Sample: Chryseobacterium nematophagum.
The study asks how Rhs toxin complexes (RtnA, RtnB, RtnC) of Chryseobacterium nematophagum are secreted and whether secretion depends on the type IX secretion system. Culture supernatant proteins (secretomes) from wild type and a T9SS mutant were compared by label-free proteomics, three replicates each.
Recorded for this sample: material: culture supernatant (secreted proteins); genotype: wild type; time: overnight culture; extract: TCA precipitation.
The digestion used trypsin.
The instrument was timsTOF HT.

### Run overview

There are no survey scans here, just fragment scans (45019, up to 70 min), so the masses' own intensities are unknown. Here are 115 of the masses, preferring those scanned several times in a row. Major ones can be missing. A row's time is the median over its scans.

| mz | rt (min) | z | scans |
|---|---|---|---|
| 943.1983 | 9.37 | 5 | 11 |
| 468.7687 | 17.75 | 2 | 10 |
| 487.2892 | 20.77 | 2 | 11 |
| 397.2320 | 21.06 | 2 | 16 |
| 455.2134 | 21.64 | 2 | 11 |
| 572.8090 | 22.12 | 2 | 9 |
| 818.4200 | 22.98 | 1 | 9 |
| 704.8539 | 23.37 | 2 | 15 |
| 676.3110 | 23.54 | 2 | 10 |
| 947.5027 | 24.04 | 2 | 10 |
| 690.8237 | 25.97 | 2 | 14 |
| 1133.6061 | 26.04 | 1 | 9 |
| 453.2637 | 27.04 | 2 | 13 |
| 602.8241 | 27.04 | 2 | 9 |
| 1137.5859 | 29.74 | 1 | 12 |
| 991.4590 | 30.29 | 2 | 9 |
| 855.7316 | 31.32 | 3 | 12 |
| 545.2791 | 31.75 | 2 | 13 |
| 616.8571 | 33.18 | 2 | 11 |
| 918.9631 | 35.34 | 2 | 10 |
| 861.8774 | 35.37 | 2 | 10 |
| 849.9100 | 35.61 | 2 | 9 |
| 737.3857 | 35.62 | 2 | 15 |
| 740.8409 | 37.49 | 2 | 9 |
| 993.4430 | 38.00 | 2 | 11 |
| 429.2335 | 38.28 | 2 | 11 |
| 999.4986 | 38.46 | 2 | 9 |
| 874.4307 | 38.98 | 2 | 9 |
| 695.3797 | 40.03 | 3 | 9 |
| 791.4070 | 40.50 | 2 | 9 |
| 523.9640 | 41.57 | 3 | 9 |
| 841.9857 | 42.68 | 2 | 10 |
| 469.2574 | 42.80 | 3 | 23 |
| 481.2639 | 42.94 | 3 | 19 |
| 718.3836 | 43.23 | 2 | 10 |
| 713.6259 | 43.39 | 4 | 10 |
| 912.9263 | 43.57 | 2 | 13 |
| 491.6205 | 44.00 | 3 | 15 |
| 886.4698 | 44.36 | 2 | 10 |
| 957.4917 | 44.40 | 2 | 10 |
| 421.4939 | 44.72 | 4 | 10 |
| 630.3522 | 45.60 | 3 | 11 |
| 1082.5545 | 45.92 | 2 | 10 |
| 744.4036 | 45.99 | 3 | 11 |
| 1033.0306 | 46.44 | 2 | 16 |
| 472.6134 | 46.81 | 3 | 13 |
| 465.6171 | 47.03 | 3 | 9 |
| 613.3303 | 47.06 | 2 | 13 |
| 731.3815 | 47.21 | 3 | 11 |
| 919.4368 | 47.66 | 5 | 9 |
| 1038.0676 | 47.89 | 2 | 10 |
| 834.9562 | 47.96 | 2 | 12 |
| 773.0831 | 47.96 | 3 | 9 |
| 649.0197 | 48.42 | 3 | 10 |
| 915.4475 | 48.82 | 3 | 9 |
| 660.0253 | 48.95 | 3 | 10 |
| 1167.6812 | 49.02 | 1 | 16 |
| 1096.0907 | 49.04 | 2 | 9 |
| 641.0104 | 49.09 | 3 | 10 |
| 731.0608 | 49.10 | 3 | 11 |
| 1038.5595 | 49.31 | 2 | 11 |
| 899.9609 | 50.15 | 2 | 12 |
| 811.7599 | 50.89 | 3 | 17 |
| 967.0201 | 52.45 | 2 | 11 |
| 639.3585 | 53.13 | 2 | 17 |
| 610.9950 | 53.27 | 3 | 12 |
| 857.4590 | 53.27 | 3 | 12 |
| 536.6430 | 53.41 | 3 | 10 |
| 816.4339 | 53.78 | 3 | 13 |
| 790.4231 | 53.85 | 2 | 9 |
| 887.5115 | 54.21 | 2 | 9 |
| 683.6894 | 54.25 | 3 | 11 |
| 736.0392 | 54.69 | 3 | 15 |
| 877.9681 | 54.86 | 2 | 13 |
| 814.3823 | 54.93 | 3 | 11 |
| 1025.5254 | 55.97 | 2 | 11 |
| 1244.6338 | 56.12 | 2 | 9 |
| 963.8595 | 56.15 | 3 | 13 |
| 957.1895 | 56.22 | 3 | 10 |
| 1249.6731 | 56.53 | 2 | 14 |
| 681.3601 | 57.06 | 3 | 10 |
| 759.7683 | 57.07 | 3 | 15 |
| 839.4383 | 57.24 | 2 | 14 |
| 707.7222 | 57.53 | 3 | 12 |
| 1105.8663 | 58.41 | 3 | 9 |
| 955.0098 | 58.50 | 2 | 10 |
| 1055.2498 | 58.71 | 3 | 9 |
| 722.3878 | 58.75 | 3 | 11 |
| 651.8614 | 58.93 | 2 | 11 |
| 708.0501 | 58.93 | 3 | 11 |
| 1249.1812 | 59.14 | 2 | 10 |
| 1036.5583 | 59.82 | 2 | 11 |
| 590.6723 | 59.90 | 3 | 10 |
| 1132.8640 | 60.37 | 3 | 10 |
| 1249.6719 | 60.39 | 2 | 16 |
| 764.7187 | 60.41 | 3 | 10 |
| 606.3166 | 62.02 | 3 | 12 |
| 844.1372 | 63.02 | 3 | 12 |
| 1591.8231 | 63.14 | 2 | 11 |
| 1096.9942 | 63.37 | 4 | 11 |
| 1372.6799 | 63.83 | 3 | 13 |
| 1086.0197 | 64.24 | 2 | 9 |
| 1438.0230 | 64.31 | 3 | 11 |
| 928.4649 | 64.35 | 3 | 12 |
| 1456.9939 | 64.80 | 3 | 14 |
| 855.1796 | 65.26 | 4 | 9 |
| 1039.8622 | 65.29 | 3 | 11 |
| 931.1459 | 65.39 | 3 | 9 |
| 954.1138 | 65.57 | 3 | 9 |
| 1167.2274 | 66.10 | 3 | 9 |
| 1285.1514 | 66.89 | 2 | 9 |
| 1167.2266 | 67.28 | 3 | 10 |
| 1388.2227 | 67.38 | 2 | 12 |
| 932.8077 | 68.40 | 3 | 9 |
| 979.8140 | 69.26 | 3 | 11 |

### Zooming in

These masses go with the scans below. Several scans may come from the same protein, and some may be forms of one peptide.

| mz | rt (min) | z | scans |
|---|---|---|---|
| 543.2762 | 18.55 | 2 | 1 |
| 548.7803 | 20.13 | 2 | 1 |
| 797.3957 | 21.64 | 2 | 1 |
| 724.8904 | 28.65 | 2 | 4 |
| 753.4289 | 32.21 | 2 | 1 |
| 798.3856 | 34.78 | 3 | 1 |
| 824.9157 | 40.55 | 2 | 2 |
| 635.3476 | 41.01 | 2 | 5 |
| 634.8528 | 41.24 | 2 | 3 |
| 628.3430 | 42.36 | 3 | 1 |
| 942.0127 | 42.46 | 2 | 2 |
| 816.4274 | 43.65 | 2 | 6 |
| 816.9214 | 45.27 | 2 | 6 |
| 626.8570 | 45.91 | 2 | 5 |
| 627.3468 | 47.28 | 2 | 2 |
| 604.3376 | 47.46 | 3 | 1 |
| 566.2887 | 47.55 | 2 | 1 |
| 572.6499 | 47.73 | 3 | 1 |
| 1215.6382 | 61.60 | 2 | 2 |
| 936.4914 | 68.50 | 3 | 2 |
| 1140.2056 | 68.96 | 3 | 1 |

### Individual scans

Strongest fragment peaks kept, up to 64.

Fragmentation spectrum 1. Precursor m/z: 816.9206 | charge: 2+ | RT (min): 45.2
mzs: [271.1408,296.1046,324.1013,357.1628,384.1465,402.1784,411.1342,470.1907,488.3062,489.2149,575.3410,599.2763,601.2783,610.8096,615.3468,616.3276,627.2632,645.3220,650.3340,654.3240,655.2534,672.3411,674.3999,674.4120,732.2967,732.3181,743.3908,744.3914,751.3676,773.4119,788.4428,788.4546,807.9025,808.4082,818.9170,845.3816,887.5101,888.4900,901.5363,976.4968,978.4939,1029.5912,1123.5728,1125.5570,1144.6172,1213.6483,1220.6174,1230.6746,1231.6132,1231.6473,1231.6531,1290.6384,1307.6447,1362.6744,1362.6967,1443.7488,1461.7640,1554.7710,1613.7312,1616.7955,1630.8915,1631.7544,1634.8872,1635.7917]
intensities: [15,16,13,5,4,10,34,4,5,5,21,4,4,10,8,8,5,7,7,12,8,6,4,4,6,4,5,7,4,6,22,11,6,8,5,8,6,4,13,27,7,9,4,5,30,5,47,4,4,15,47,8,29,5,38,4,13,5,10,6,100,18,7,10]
Best hit: GNVMSN(+0.98)QINVSELVK
Confidence: 0.95
Close rivals: none
Source protein: T9SS C-terminal target domain-containing protein (D1632_17430, A0A3M7L5T4)
Assignments: 488.3062 -> y4, 575.3410 -> y5, 674.4120 -> y6, 788.4546 -> y7, 901.5363 -> y8, 1029.5912 -> y9, 1144.6172 -> y10, 1231.6531 -> y11, 616.3276 -> y11^2, 1362.6967 -> y12, 1461.7640 -> y13, 271.1408 -> b3, 402.1784 -> b4, 489.2149 -> b5, 732.2967 -> b7, 845.3816 -> b8, 1213.6483 -> y11-18, 1443.7488 -> y13-18, 807.9025 -> p-18^2, 808.4082 -> p-17^2

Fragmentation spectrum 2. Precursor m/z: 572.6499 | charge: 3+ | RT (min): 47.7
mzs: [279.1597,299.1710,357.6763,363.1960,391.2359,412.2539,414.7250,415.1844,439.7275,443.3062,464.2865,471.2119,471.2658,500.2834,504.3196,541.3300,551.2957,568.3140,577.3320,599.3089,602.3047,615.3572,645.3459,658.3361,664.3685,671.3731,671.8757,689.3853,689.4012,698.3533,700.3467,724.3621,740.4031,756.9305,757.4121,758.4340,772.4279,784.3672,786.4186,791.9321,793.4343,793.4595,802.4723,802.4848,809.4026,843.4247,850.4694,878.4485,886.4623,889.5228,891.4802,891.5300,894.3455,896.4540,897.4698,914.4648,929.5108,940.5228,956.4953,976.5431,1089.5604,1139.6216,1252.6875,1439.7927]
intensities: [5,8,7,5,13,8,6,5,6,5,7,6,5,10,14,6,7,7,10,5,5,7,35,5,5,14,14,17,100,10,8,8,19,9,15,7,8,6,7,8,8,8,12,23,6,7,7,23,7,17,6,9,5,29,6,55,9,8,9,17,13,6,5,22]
Best hit: TAYKIYSSIGQLIMK
Confidence: 0.99
Close rivals: none
Source protein: T9SS C-terminal target domain-containing protein (D1632_17430, A0A3M7L5T4)
Assignments: 391.2359 -> y3, 504.3196 -> y4, 689.4012 -> y6, 802.4848 -> y7, 889.5228 -> y8, 976.5431 -> y9, 1139.6216 -> y10, 1252.6875 -> y11, 772.4279 -> y13^2, 577.3320 -> b5, 740.4031 -> b6, 914.4648 -> b8, 615.3572 -> y5-17, 896.4540 -> b8-18, 886.4623 -> a8, 299.1710 -> IGQ internal, 412.2539 -> IGQL internal, 568.3140 -> YKIY internal

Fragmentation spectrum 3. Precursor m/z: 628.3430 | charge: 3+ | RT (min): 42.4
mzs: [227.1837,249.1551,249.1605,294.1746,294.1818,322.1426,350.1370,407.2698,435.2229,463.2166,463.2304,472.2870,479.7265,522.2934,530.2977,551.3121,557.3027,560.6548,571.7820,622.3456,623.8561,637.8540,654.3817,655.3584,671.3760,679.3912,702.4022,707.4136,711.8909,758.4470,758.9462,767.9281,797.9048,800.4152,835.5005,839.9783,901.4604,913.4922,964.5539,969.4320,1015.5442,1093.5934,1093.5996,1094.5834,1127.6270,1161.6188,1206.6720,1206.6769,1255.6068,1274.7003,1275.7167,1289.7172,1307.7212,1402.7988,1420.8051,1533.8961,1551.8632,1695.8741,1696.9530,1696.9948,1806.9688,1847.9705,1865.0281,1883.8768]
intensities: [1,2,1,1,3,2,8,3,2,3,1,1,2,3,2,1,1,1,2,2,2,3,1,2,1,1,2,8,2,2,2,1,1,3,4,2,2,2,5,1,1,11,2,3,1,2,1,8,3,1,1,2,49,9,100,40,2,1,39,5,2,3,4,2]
Best hit: GEYIITIEEKGKDIFK
Confidence: 0.99
Close rivals: none
Source protein: T9SS C-terminal target domain-containing protein (D1632_17430, A0A3M7L5T4)
Assignments: 294.1818 -> y2, 407.2698 -> y3, 522.2934 -> y4, 707.4136 -> y6, 835.5005 -> y7, 964.5539 -> y8, 1093.5934 -> y9, 1206.6720 -> y10, 1307.7212 -> y11, 1420.8051 -> y12, 1533.8961 -> y13, 1696.9530 -> y14, 913.4922 -> y15^2, 350.1370 -> b3, 463.2166 -> b4, 1289.7172 -> y11-18, 1402.7988 -> y12-18, 702.4022 -> y12-17^2, 758.4470 -> y13-18^2, 758.9462 -> y13-17^2, 839.9783 -> y14-18^2, 901.4604 -> b8-18, 322.1426 -> a3, 435.2229 -> a4, 622.3456 -> p-18^3

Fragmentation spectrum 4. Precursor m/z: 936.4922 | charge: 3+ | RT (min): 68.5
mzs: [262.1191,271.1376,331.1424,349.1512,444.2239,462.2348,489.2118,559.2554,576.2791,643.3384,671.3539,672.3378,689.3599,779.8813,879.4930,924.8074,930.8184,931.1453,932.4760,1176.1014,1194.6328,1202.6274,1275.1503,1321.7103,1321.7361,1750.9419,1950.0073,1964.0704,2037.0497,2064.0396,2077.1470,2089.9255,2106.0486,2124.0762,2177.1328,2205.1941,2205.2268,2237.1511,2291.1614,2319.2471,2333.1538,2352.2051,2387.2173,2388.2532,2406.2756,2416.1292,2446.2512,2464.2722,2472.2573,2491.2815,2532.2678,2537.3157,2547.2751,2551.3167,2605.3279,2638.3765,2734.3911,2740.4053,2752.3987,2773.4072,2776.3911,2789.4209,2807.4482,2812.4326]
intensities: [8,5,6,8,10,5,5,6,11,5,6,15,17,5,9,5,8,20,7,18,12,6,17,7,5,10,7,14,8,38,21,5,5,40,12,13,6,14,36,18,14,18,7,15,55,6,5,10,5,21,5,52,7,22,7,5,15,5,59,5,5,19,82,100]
Compared with scan 1, the neutral mass is about 1174.63 Da heavier. The peaks in common include scan 1's b3 and b5. Moved by the same mass: that scan's y10 to 2319.2471 (y20 here), y11 to 2406.2756 (y21 here), y12 to 2537.3157 (y22 here).
Best hit: GNVMSNQINVSELVKGEYIITIEEK
Confidence: 0.85
Close rivals: none
Source protein: T9SS C-terminal target domain-containing protein (D1632_17430, A0A3M7L5T4)
Assignments: 1194.6328 -> y10, 1750.9419 -> y15, 1964.0704 -> y17, 2077.1470 -> y18, 2205.1941 -> y19, 2319.2471 -> y20, 2406.2756 -> y21, 2537.3157 -> y22, 271.1376 -> b3, 489.2118 -> b5, 2532.2678 -> b23, 2388.2532 -> y21-18, 930.8184 -> p-17^3, 2807.4482 -> p, 931.1453 -> p-17^3 isotope

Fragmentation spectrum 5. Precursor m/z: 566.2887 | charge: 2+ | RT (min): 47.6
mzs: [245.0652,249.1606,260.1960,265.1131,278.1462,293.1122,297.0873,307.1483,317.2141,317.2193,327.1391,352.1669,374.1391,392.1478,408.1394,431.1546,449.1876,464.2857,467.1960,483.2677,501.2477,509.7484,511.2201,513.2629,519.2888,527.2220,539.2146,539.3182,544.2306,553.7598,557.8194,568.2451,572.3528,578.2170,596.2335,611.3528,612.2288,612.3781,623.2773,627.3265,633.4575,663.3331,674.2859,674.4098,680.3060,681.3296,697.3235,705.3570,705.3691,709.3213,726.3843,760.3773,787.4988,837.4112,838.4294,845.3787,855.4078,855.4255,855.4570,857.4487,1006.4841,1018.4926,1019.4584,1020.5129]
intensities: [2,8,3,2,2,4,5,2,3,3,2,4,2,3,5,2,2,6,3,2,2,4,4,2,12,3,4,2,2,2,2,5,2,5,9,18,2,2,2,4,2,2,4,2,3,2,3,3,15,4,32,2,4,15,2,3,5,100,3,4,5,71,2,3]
Best hit: IYEDFFGIK
Confidence: 0.99
Close rivals: none
Source protein: 3-phosphoshikimate 1-carboxyvinyltransferase (D1632_18055, A0A3M7L8B6)
Assignments: 260.1960 -> y2, 317.2193 -> y3, 464.2857 -> y4, 611.3528 -> y5, 726.3843 -> y6, 855.4255 -> y7, 1018.4926 -> y8, 509.7484 -> y8^2, 837.4112 -> y7-18, 249.1606 -> a2, 293.1122 -> YE internal, 352.1669 -> FFG internal, 392.1478 -> EDF internal, 408.1394 -> YED internal, 467.1960 -> DFFG internal, 539.2146 -> EDFF internal

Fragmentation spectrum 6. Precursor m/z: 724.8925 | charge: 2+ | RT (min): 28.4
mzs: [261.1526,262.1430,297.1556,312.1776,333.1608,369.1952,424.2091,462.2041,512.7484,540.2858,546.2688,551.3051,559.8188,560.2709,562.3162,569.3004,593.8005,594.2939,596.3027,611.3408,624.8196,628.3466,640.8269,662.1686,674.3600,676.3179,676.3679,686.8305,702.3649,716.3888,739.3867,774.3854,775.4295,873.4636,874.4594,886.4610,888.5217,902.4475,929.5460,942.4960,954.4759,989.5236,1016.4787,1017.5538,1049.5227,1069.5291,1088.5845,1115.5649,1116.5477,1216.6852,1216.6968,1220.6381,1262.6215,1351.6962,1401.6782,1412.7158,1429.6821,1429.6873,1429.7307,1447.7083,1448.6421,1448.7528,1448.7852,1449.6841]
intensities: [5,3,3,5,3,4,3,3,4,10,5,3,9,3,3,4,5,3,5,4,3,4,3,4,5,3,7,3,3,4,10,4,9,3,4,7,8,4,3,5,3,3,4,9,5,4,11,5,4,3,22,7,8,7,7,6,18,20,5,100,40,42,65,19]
Best hit: MTKAELVNTISNK
Confidence: 0.90
Close rivals: none
Source protein: Integration host factor subunit beta (D1631_15005, A0A3M7THV8)
Assignments: 261.1526 -> y2, 562.3162 -> y5, 676.3679 -> y6, 775.4295 -> y7, 888.5217 -> y8, 1017.5538 -> y9, 1088.5845 -> y10, 1216.6852 -> y11, 674.3600 -> b6, 551.3051 -> b10^2, 716.3888 -> p-17^2

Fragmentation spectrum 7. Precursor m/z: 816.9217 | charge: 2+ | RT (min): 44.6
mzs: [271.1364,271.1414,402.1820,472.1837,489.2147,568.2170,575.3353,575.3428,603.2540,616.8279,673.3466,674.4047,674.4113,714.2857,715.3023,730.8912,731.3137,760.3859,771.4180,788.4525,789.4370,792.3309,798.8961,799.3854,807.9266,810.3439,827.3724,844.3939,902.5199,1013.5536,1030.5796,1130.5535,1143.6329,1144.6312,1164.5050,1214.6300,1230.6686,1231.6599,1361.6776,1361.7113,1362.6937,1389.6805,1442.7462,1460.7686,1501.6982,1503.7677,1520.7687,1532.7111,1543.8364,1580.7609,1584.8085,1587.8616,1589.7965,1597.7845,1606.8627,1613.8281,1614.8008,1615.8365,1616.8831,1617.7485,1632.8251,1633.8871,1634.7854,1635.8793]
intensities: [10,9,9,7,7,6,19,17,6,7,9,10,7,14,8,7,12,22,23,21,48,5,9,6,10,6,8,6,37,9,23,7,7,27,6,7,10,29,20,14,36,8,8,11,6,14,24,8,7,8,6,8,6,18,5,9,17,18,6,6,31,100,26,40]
Same precursor as scan 1. A modification may sit on another residue here, which would move the fragments between the two sites. Shared peaks include that scan's b3, b4, b5, y5, y6, y10, y11 and y12.
Best hit: GNVMSNQIN(+0.98)VSELVK
Confidence: 0.99
Close rivals: none
Source protein: T9SS C-terminal target domain-containing protein (D1632_17430, A0A3M7L5T4)
Assignments: 575.3428 -> y5, 674.4113 -> y6, 789.4370 -> y7, 902.5199 -> y8, 1030.5796 -> y9, 1144.6312 -> y10, 1231.6599 -> y11, 1362.6937 -> y12, 271.1414 -> b3, 402.1820 -> b4, 489.2147 -> b5, 603.2540 -> b6, 731.3137 -> b7, 844.3939 -> b8, 771.4180 -> y7-18, 1013.5536 -> y9-17, 1214.6300 -> y11-17, 673.3466 -> y12-17^2, 472.1837 -> b5-17, 714.2857 -> b7-17, 827.3724 -> b8-17, 1632.8251 -> p

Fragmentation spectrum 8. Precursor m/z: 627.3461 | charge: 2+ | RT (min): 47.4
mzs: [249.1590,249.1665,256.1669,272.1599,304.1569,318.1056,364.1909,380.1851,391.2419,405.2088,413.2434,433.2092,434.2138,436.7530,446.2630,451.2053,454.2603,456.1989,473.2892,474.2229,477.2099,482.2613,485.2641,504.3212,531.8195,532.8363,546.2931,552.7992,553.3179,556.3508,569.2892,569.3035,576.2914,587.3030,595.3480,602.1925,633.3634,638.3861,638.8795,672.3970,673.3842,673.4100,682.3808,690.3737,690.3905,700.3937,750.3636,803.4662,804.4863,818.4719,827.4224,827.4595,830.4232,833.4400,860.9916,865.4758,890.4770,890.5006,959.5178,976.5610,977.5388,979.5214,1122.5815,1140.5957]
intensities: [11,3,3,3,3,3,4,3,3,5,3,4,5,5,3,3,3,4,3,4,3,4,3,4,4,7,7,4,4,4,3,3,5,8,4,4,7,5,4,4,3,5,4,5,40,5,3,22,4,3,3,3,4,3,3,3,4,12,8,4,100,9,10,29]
Best hit: IYSSIGQ(+0.98)LIMK
Confidence: 0.99
Close rivals: none
Source protein: T9SS C-terminal target domain-containing protein (D1632_17430, A0A3M7L5T4)
Assignments: 391.2419 -> y3, 504.3212 -> y4, 633.3634 -> y5, 690.3905 -> y6, 803.4662 -> y7, 890.5006 -> y8, 977.5388 -> y9, 1140.5957 -> y10, 364.1909 -> b3, 750.3636 -> b7, 436.7530 -> y8-18^2, 1122.5815 -> y10-18, 433.2092 -> b4-18, 546.2931 -> b5-18, 959.5178 -> b9-17, 249.1590 -> a2

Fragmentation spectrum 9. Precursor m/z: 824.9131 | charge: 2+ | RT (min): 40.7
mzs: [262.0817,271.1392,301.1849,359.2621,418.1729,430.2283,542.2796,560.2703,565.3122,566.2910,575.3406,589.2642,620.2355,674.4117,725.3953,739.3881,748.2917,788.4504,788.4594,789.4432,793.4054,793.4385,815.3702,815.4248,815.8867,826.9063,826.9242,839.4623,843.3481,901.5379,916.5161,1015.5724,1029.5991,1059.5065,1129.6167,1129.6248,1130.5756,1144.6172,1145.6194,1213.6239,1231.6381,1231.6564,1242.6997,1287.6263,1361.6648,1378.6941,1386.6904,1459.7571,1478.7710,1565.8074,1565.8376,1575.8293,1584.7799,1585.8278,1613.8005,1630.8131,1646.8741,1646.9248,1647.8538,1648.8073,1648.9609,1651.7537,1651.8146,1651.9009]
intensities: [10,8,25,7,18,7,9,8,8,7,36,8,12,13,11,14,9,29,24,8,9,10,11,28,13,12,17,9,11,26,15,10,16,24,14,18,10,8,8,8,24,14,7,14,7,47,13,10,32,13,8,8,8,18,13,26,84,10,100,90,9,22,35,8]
Relative to scan 7, this peptide measures about 15.98 Da heavier. Shared peaks include that scan's b3, y5, y6, y10 and y11. Moved by the same mass: scan 7's b4 to 418.1729, y12 to 1378.6941.
Best hit: GNVM(+15.99)SN(+0.98)QINVSELVK
Confidence: 0.99
Close rivals: none
Source protein: T9SS C-terminal target domain-containing protein (D1632_17430, A0A3M7L5T4)
Assignments: 359.2621 -> y3, 575.3406 -> y5, 674.4117 -> y6, 788.4504 -> y7, 901.5379 -> y8, 1029.5991 -> y9, 1144.6172 -> y10, 1231.6564 -> y11, 1378.6941 -> y12, 739.3881 -> y13^2, 271.1392 -> b3, 418.1729 -> b4, 620.2355 -> b6, 748.2917 -> b7, 1213.6239 -> y11-18, 1361.6648 -> y12-17, 1459.7571 -> y13-18, 1145.6194 -> y10 isotope

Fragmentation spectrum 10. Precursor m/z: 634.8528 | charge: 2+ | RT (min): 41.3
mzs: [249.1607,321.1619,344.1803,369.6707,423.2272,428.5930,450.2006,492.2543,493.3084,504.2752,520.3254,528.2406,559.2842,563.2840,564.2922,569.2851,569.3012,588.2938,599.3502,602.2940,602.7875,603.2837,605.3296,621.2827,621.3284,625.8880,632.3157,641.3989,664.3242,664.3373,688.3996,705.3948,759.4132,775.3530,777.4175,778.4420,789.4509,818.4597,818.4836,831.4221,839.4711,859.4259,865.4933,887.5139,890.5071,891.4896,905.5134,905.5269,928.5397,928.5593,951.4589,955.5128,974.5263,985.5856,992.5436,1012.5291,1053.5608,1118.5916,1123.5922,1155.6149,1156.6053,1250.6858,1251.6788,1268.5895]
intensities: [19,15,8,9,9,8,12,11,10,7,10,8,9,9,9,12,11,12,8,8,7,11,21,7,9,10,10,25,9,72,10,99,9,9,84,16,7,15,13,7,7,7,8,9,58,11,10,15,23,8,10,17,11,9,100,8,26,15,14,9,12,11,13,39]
Relative to scan 8, the neutral mass is about 15.01 Da heavier. Moved by the same mass: scan 8's y6 to 705.3948, y7 to 818.4836, y8 to 905.5134, y9 to 992.5436, y10 to 1155.6149.
Best hit: IYSSIGQLIM(+15.99)K
Confidence: 0.99
Close rivals: none
Source protein: T9SS C-terminal target domain-containing protein (D1632_17430, A0A3M7L5T4)
Assignments: 520.3254 -> y4, 705.3948 -> y6, 818.4836 -> y7, 905.5134 -> y8, 992.5436 -> y9, 1155.6149 -> y10, 564.2922 -> b5, 621.3284 -> b6, 641.3989 -> y6-64, 887.5139 -> y8-18, 974.5263 -> y9-18, 569.3012 -> y10-18^2, 249.1607 -> a2

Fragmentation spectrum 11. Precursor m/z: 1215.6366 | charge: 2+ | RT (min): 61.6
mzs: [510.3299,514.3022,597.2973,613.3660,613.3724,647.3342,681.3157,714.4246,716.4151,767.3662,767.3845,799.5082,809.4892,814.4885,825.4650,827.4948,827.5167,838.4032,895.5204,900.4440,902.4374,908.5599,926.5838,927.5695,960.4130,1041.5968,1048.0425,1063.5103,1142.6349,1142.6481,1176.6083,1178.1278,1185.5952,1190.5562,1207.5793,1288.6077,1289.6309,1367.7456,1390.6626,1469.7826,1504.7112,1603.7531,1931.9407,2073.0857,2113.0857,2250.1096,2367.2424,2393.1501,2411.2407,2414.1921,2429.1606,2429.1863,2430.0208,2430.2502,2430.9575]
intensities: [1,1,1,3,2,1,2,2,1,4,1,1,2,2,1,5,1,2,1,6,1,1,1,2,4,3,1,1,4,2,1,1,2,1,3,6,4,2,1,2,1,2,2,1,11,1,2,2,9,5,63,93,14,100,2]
Best hit: FGIPVVTLVDTPGAYPGLEAEER
Confidence: 0.90
Close rivals: none
Source protein: Acetyl-coenzyme A carboxylase carboxyl transferase subunit alpha (accA, A0A3M7L618)
Assignments: 900.4440 -> y8, 1063.5103 -> y9, 1288.6077 -> y12, 1504.7112 -> y14, 1603.7531 -> y15, 2113.0857 -> y20, 514.3022 -> b5, 613.3724 -> b6, 714.4246 -> b7, 827.4948 -> b8, 926.5838 -> b9, 1041.5968 -> b10, 1142.6481 -> b11, 1367.7456 -> b14, 1048.0425 -> y20-18^2, 809.4892 -> b8-18, 908.5599 -> b9-18, 799.5082 -> a8, 2430.2502 -> p

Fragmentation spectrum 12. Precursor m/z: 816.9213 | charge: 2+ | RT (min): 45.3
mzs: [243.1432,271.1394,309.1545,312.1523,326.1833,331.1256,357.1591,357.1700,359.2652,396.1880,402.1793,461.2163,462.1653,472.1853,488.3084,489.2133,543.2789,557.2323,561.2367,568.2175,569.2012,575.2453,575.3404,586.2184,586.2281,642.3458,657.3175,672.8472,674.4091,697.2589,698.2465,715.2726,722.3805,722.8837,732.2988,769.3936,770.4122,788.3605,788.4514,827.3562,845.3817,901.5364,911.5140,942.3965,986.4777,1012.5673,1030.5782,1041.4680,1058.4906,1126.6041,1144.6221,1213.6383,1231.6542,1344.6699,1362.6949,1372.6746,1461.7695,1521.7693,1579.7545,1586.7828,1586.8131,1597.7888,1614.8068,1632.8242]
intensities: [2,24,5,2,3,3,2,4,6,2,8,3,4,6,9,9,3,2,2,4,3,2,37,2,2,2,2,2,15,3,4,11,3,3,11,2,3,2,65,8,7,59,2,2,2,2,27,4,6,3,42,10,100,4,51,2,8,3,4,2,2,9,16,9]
Same precursor as scan 7. A modification may sit on another residue here, which would move the fragments between the two sites. Shared peaks include that scan's b4, b5, y5, y6, y9, y10, y11 and y12.
Best hit: GNVMSNQ(+0.98)INVSELVK
Confidence: 0.98
Close rivals: none
Source protein: T9SS C-terminal target domain-containing protein (D1632_17430, A0A3M7L5T4)
Assignments: 359.2652 -> y3, 488.3084 -> y4, 575.3404 -> y5, 674.4091 -> y6, 788.4514 -> y7, 901.5364 -> y8, 1030.5782 -> y9, 1144.6221 -> y10, 1231.6542 -> y11, 1362.6949 -> y12, 1461.7695 -> y13, 271.1394 -> b3, 402.1793 -> b4, 489.2133 -> b5, 732.2988 -> b7, 845.3817 -> b8, 1058.4906 -> b10, 1012.5673 -> y9-18, 1126.6041 -> y10-18, 1213.6383 -> y11-18, 672.8472 -> y12-18^2, 722.3805 -> y13-18^2, 472.1853 -> b5-17, 586.2281 -> b6-17, 715.2726 -> b7-17, 942.3965 -> b9-17, 1041.4680 -> b10-17, 243.1432 -> a3, 461.2163 -> a5, 1632.8242 -> p, 331.1256 -> SNQ(+0.98) internal, 462.1653 -> MSNQ(+0.98) internal, 722.8837 -> y13-18^2 isotope

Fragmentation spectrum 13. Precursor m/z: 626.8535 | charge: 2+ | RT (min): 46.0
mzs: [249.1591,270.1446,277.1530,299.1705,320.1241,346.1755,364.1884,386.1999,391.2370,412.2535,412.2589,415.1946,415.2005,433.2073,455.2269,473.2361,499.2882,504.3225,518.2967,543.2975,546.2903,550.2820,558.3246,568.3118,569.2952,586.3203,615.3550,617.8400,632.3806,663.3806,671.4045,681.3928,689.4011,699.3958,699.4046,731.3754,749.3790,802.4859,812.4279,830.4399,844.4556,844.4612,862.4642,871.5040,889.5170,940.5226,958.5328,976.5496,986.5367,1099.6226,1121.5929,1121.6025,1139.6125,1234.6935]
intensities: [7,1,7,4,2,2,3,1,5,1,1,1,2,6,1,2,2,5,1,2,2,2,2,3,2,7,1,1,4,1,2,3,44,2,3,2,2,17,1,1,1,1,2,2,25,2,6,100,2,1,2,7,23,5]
Relative to scan 8, the neutral mass is about 0.99 Da lighter. Recurring here: that scan's b3, y3 and y4. Shifted by that mass: scan 8's b7 to 749.3790, y5 to 632.3806, y6 to 689.4011, y7 to 802.4859, y8 to 889.5170.
Best hit: IYSSIGQLIMK
Confidence: 0.99
Close rivals: none
Source protein: T9SS C-terminal target domain-containing protein (D1632_17430, A0A3M7L5T4)
Assignments: 391.2370 -> y3, 504.3225 -> y4, 632.3806 -> y5, 689.4011 -> y6, 802.4859 -> y7, 889.5170 -> y8, 976.5496 -> y9, 1139.6125 -> y10, 277.1530 -> b2, 364.1884 -> b3, 749.3790 -> b7, 862.4642 -> b8, 615.3550 -> y5-17, 871.5040 -> y8-18, 1121.6025 -> y10-18, 346.1755 -> b3-18, 433.2073 -> b4-18, 546.2903 -> b5-18, 731.3754 -> b7-18, 844.4556 -> b8-18, 958.5328 -> b9-17, 249.1591 -> a2, 299.1705 -> IGQ internal, 412.2535 -> IGQL internal

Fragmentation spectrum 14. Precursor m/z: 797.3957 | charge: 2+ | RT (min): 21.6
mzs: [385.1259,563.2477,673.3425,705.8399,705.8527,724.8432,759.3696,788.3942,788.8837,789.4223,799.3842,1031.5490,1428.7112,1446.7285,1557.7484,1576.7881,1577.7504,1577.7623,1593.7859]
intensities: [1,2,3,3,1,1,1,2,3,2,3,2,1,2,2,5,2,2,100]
Best hit: FTGQELETQRQEK
Confidence: 0.90
Close rivals: none
Source protein: Acetyl-coenzyme A carboxylase carboxyl transferase subunit alpha (accA, A0A3M7L618)
Assignments: 789.4223 -> y6, 1031.5490 -> y8, 673.3425 -> y11^2, 1446.7285 -> y12, 563.2477 -> b5, 1428.7112 -> y12-18, 788.3942 -> p-18^2, 788.8837 -> p-17^2, 1593.7859 -> p

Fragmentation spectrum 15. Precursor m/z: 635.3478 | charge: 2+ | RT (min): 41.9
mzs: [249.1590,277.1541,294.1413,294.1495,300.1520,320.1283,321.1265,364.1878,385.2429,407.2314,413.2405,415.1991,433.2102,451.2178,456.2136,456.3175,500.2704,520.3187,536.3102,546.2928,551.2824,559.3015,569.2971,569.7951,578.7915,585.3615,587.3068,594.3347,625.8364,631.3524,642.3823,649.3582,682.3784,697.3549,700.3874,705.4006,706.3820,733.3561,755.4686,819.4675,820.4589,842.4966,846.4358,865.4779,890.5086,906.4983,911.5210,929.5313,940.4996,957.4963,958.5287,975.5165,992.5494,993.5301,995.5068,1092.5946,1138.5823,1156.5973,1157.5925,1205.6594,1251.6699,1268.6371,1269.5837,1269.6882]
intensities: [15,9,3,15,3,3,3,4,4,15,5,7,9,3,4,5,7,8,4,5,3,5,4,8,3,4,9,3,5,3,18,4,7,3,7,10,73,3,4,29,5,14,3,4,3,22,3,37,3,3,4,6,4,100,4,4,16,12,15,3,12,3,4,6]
Relative to scan 10, this peptide measures about 0.99 Da heavier. The peaks in common include scan 10's y4. Moved by the same mass: that scan's y6 to 706.3820, y7 to 819.4675, y8 to 906.4983, y9 to 993.5301, y10 to 1156.5973.
Best hit: IYSSIGQ(+0.98)LIM(+15.99)K
Confidence: 0.99
Close rivals: none
Source protein: T9SS C-terminal target domain-containing protein (D1632_17430, A0A3M7L5T4)
Assignments: 294.1495 -> y2, 407.2314 -> y3, 520.3187 -> y4, 649.3582 -> y5, 706.3820 -> y6, 819.4675 -> y7, 906.4983 -> y8, 993.5301 -> y9, 1156.5973 -> y10, 578.7915 -> y10^2, 277.1541 -> b2, 364.1878 -> b3, 451.2178 -> b4, 456.3175 -> y4-64, 585.3615 -> y5-64, 642.3823 -> y6-64, 755.4686 -> y7-64, 842.4966 -> y8-64, 929.5313 -> y9-64, 975.5165 -> y9-18, 1092.5946 -> y10-64, 1138.5823 -> y10-18, 569.7951 -> y10-18^2, 433.2102 -> b4-18, 546.2928 -> b5-18, 846.4358 -> b8-17, 958.5287 -> b9-18, 249.1590 -> a2, 413.2405 -> IGQ(+0.98)L internal, 1157.5925 -> y10 isotope

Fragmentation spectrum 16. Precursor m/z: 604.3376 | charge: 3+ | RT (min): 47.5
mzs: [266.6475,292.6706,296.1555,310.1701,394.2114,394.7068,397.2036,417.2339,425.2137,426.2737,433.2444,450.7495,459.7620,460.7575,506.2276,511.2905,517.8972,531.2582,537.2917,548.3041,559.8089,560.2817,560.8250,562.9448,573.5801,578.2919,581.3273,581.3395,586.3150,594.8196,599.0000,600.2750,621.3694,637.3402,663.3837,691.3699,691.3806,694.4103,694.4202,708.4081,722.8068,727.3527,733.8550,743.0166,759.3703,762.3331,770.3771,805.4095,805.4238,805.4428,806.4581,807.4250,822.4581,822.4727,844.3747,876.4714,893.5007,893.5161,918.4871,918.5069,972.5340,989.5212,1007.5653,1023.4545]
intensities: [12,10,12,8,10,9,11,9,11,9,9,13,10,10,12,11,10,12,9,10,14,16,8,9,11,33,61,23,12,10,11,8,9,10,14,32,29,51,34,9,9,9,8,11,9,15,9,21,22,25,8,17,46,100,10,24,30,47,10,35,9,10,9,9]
Best hit: FKGSGTLNIAQIALSYK
Confidence: 0.99
Close rivals: none
Source protein: Aromatic hydrocarbon degradation protein (D1632_07930, A0A3M7LC37)
Assignments: 310.1701 -> y2, 397.2036 -> y3, 581.3273 -> y5, 694.4103 -> y6, 822.4727 -> y7, 893.5161 -> y8, 560.8250 -> y10^2, 578.2919 -> b6, 691.3806 -> b7, 805.4238 -> b8, 918.5069 -> b9, 459.7620 -> b9^2, 805.4428 -> y7-17, 876.4714 -> y8-17, 560.2817 -> b6-18, 394.2114 -> b8-18^2, 394.7068 -> b8-17^2, 450.7495 -> b9-18^2, 972.5340 -> b10-17, 663.3837 -> a7, 426.2737 -> IAQI internal

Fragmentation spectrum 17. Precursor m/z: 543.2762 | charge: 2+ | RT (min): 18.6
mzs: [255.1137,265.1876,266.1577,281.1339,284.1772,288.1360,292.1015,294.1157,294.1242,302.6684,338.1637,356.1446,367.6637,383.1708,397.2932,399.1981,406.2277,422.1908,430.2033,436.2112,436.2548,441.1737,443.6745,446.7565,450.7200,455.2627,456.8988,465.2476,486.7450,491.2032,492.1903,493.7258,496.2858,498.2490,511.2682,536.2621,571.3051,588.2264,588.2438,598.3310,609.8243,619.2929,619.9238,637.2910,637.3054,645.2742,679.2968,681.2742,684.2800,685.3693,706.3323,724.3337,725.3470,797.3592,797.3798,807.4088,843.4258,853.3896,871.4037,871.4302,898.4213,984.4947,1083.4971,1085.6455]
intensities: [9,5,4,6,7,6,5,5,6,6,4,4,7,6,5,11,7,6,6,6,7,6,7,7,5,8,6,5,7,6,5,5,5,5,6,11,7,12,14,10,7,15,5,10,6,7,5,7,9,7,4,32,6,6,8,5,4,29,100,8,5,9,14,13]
Best hit: TIFSTHDHK
Confidence: 0.99
Close rivals: none
Source protein: 3-phosphoshikimate 1-carboxyvinyltransferase (D1632_18055, A0A3M7L8B6)
Assignments: 284.1772 -> y2, 399.1981 -> y3, 536.2621 -> y4, 637.3054 -> y5, 724.3337 -> y6, 871.4037 -> y7, 436.2112 -> y7^2, 984.4947 -> y8, 619.2929 -> y5-18, 706.3323 -> y6-18, 853.3896 -> y7-18, 441.1737 -> STHD internal, 491.2032 -> THDH internal

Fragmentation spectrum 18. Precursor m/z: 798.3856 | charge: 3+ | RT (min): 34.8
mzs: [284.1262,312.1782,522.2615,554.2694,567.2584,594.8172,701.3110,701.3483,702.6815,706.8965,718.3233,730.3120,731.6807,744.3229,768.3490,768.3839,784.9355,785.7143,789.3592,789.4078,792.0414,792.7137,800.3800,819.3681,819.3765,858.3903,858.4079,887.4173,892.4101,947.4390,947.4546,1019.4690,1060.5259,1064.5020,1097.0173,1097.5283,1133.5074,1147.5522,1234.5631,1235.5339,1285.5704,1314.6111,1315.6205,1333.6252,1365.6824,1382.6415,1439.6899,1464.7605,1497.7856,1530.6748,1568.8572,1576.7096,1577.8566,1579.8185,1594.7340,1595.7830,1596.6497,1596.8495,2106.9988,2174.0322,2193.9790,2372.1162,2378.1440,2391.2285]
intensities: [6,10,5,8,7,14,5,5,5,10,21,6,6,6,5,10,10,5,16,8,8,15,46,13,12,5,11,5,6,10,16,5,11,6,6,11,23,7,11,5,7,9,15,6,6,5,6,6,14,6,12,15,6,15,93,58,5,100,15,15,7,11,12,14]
Best hit: SISFDKPEDNISIQTYQDHR
Confidence: 0.99
Close rivals: none
Source protein: 3-phosphoshikimate 1-carboxyvinyltransferase (D1632_18055, A0A3M7L8B6)
Assignments: 312.1782 -> y2, 718.3233 -> y5, 819.3765 -> y6, 947.4390 -> y7, 1060.5259 -> y8, 1147.5522 -> y9, 858.4079 -> y14^2, 1097.0173 -> y18^2, 731.6807 -> y18^3, 1019.4690 -> b9, 1133.5074 -> b10, 567.2584 -> b10^2, 1333.6252 -> b12, 701.3110 -> y5-17, 887.4173 -> b8-17, 1315.6205 -> b12-18, 792.7137 -> p-17^3, 1097.5283 -> y18^2 isotope

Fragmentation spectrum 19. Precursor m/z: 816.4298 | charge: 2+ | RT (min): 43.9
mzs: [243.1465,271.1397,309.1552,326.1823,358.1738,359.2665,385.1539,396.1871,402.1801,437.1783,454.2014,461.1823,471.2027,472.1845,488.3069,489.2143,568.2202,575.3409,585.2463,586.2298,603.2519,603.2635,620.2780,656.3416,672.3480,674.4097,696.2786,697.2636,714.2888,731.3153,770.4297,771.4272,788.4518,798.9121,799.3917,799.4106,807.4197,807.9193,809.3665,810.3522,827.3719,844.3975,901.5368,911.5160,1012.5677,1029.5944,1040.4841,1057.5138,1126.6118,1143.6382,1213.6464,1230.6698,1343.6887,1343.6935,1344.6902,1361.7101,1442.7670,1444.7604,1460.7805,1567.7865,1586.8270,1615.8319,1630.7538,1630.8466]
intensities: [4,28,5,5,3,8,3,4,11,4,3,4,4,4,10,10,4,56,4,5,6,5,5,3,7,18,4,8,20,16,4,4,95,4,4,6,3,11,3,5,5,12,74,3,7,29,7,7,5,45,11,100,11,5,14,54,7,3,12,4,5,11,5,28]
Against scan 1, the neutral mass is about 0.98 Da lighter. Recurring here: that scan's b4, b5, y4, y5, y6, y7, y8 and y9. Moved by the same mass: scan 1's b7 to 731.3153, b8 to 844.3975, y10 to 1143.6382, y11 to 1230.6698, y12 to 1361.7101.
Best hit: GNVMSNQINVSELVK
Confidence: 0.99
Close rivals: none
Source protein: T9SS C-terminal target domain-containing protein (D1632_17430, A0A3M7L5T4)
Assignments: 359.2665 -> y3, 488.3069 -> y4, 575.3409 -> y5, 674.4097 -> y6, 788.4518 -> y7, 901.5368 -> y8, 1029.5944 -> y9, 1143.6382 -> y10, 1230.6698 -> y11, 1361.7101 -> y12, 1460.7805 -> y13, 271.1397 -> b3, 402.1801 -> b4, 489.2143 -> b5, 603.2519 -> b6, 731.3153 -> b7, 844.3975 -> b8, 1057.5138 -> b10, 771.4272 -> y7-17, 1012.5677 -> y9-17, 1126.6118 -> y10-17, 1213.6464 -> y11-17, 1343.6935 -> y12-18, 1344.6902 -> y12-17, 672.3480 -> y12-18^2, 1442.7670 -> y13-18, 385.1539 -> b4-17, 471.2027 -> b5-18, 472.1845 -> b5-17, 585.2463 -> b6-18, 586.2298 -> b6-17, 714.2888 -> b7-17, 827.3719 -> b8-17, 1040.4841 -> b10-17, 243.1465 -> a3, 807.4197 -> p-18^2, 807.9193 -> p-17^2, 461.1823 -> MSNQ internal

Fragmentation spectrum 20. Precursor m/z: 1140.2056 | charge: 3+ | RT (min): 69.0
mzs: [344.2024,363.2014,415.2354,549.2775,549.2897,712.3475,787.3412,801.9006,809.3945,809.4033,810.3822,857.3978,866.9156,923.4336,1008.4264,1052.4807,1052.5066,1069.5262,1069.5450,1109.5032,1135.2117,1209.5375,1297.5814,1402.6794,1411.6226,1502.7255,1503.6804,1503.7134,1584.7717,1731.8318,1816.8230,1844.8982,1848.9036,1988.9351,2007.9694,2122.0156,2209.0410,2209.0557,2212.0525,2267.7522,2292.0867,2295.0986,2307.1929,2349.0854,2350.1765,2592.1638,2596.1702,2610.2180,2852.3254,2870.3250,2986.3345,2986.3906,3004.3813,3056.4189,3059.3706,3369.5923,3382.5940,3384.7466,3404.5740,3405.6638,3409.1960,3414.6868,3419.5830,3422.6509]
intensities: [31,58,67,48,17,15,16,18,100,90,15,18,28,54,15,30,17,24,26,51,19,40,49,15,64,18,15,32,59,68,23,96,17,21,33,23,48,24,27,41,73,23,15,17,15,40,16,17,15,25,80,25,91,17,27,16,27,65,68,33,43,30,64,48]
Best hit: none found
Several fragments fit a peptide of similar m/z: VMLAPNGGNTIADFTVELYNSTGENPYWTSR [z=3] - 344.2024 -> b3, 363.2014 -> y3, 415.2354 -> b4, 549.2775 -> y4, 809.3945 -> y6, 923.4336 -> y7, 1052.4807 -> y8, 1109.5032 -> y9, 1297.5814 -> y11, 1411.6226 -> y12, 1502.7255 -> b15, 1816.8230 -> y15

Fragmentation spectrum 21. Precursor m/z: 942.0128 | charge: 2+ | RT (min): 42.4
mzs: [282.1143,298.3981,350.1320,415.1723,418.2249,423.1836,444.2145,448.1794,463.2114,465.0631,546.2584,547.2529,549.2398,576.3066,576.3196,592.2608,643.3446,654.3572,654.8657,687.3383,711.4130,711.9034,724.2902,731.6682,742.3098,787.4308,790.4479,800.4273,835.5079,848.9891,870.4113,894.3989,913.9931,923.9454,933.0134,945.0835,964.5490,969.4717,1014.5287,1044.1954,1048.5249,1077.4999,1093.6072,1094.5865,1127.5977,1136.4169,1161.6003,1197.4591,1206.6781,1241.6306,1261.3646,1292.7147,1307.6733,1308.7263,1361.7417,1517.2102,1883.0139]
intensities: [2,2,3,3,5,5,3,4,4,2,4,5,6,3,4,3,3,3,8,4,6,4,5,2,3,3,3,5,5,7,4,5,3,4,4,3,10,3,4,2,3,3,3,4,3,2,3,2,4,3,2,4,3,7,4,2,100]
Same neutral mass as scan 3, at another charge and at about the same time. Shared peaks include scan 3's b3, b4, y7, y8, y9 and y10.
Best hit: GEYIITIEEKGKDIFK
Confidence: 0.99
Close rivals: none
Source protein: T9SS C-terminal target domain-containing protein (D1632_17430, A0A3M7L5T4)
Assignments: 835.5079 -> y7, 964.5490 -> y8, 1093.6072 -> y9, 1206.6781 -> y10, 654.3572 -> y11^2, 848.9891 -> y14^2, 350.1320 -> b3, 463.2114 -> b4, 576.3066 -> b5, 790.4479 -> b7, 1048.5249 -> b9, 1361.7417 -> b12, 933.0134 -> p-18^2, 1883.0139 -> p

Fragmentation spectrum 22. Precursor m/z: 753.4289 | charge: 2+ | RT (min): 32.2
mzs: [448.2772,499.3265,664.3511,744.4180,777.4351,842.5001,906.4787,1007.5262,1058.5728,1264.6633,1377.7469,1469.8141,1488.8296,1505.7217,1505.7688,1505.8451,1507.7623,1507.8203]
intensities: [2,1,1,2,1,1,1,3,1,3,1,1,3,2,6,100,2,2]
Best hit: KLGTVTEITDSTIK
Confidence: 0.90
Close rivals: none
Source protein: 3-phosphoshikimate 1-carboxyvinyltransferase (D1632_18055, A0A3M7L8B6)
Assignments: 448.2772 -> y4, 664.3511 -> y6, 777.4351 -> y7, 906.4787 -> y8, 1007.5262 -> y9, 1264.6633 -> y12, 1377.7469 -> y13, 499.3265 -> b5, 842.5001 -> b8, 1058.5728 -> b10, 744.4180 -> p-18^2, 1505.8451 -> p

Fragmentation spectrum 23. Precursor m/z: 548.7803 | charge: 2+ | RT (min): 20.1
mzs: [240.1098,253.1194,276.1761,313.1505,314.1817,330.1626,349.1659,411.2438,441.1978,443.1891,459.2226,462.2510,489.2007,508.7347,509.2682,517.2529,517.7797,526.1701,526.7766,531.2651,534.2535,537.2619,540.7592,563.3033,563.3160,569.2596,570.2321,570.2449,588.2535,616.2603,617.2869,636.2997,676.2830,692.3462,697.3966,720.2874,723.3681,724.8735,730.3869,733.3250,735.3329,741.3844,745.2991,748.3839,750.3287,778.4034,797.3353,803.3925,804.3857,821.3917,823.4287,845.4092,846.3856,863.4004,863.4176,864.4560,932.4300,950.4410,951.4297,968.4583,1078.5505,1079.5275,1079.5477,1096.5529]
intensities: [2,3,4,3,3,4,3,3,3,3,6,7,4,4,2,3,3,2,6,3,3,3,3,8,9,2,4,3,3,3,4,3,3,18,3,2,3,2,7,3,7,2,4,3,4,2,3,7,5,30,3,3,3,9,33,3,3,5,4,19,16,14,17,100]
Best hit: KFEETIDSK
Confidence: 0.99
Close rivals: none
Source protein: 3-phosphoshikimate 1-carboxyvinyltransferase (D1632_18055, A0A3M7L8B6)
Assignments: 349.1659 -> y3, 462.2510 -> y4, 563.3033 -> y5, 692.3462 -> y6, 821.3917 -> y7, 968.4583 -> y8, 276.1761 -> b2, 534.2535 -> b4, 748.3839 -> b6, 863.4176 -> b7, 950.4410 -> b8, 803.3925 -> y7-18, 951.4297 -> y8-17, 617.2869 -> b5-18, 730.3869 -> b6-18, 845.4092 -> b7-18, 846.3856 -> b7-17, 932.4300 -> b8-18, 1096.5529 -> p

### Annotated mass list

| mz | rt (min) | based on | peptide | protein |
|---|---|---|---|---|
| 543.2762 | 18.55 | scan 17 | TIFSTHDHK | 3-phosphoshikimate 1-carboxyvinyltransferase (A0A3M7L8B6) |
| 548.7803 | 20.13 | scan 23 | KFEETIDSK | 3-phosphoshikimate 1-carboxyvinyltransferase (A0A3M7L8B6) |
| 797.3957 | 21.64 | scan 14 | FTGQELETQRQEK | accA |
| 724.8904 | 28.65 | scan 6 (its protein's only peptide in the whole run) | MTKAELVNTISNK | Integration host factor subunit beta (A0A3M7THV8) (rests on one peptide) |
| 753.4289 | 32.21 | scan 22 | KLGTVTEITDSTIK | 3-phosphoshikimate 1-carboxyvinyltransferase (A0A3M7L8B6) |
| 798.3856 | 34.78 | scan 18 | SISFDKPEDNISIQTYQDHR | 3-phosphoshikimate 1-carboxyvinyltransferase (A0A3M7L8B6) |
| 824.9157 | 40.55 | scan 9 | GNVM(+15.99)SN(+0.98)QINVSELVK | T9SS C-terminal target domain-containing protein (A0A3M7L5T4) |
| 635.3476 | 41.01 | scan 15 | IYSSIGQ(+0.98)LIM(+15.99)K | T9SS C-terminal target domain-containing protein (A0A3M7L5T4) |
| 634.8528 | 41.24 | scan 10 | IYSSIGQLIM(+15.99)K | T9SS C-terminal target domain-containing protein (A0A3M7L5T4) |
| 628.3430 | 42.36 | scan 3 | GEYIITIEEKGKDIFK | T9SS C-terminal target domain-containing protein (A0A3M7L5T4) |
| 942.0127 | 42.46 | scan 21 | GEYIITIEEKGKDIFK | T9SS C-terminal target domain-containing protein (A0A3M7L5T4) |
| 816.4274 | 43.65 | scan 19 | GNVMSNQINVSELVK | T9SS C-terminal target domain-containing protein (A0A3M7L5T4) |
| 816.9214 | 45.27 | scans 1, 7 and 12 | GNVMSNQIN(+0.98)VSELVK | T9SS C-terminal target domain-containing protein (A0A3M7L5T4) |
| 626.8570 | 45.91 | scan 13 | IYSSIGQLIMK | T9SS C-terminal target domain-containing protein (A0A3M7L5T4) |
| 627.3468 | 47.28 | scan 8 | IYSSIGQ(+0.98)LIMK | T9SS C-terminal target domain-containing protein (A0A3M7L5T4) |
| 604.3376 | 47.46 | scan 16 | FKGSGTLNIAQIALSYK | Aromatic hydrocarbon degradation protein (A0A3M7LC37) |
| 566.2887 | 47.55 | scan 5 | IYEDFFGIK | 3-phosphoshikimate 1-carboxyvinyltransferase (A0A3M7L8B6) |
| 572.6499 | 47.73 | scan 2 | TAYKIYSSIGQLIMK | T9SS C-terminal target domain-containing protein (A0A3M7L5T4) |
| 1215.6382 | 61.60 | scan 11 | FGIPVVTLVDTPGAYPGLEAEER | accA |
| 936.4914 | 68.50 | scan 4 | GNVMSNQINVSELVKGEYIITIEEK | T9SS C-terminal target domain-containing protein (A0A3M7L5T4) |
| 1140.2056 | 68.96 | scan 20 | unknown | - |

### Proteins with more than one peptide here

- Scans 1, 2, 3, 4, 7, 8, 9, 10, 12, 13, 15, 19 and 21: 5 peptides of T9SS C-terminal target domain-containing protein (D1632_17430, A0A3M7L5T4). These scans cover residues 917-962 of its 968 residues.
- Scans 5, 17, 18, 22 and 23: 5 peptides of 3-phosphoshikimate 1-carboxyvinyltransferase (D1632_18055, A0A3M7L8B6). These scans cover residues 199-207, 251-268 and 333-366 of its 408 residues.
- Scans 11 and 14: 2 peptides of Acetyl-coenzyme A carboxylase carboxyl transferase subunit alpha (accA, A0A3M7L618). These scans cover residues 150-172 and 297-309 of its 318 residues.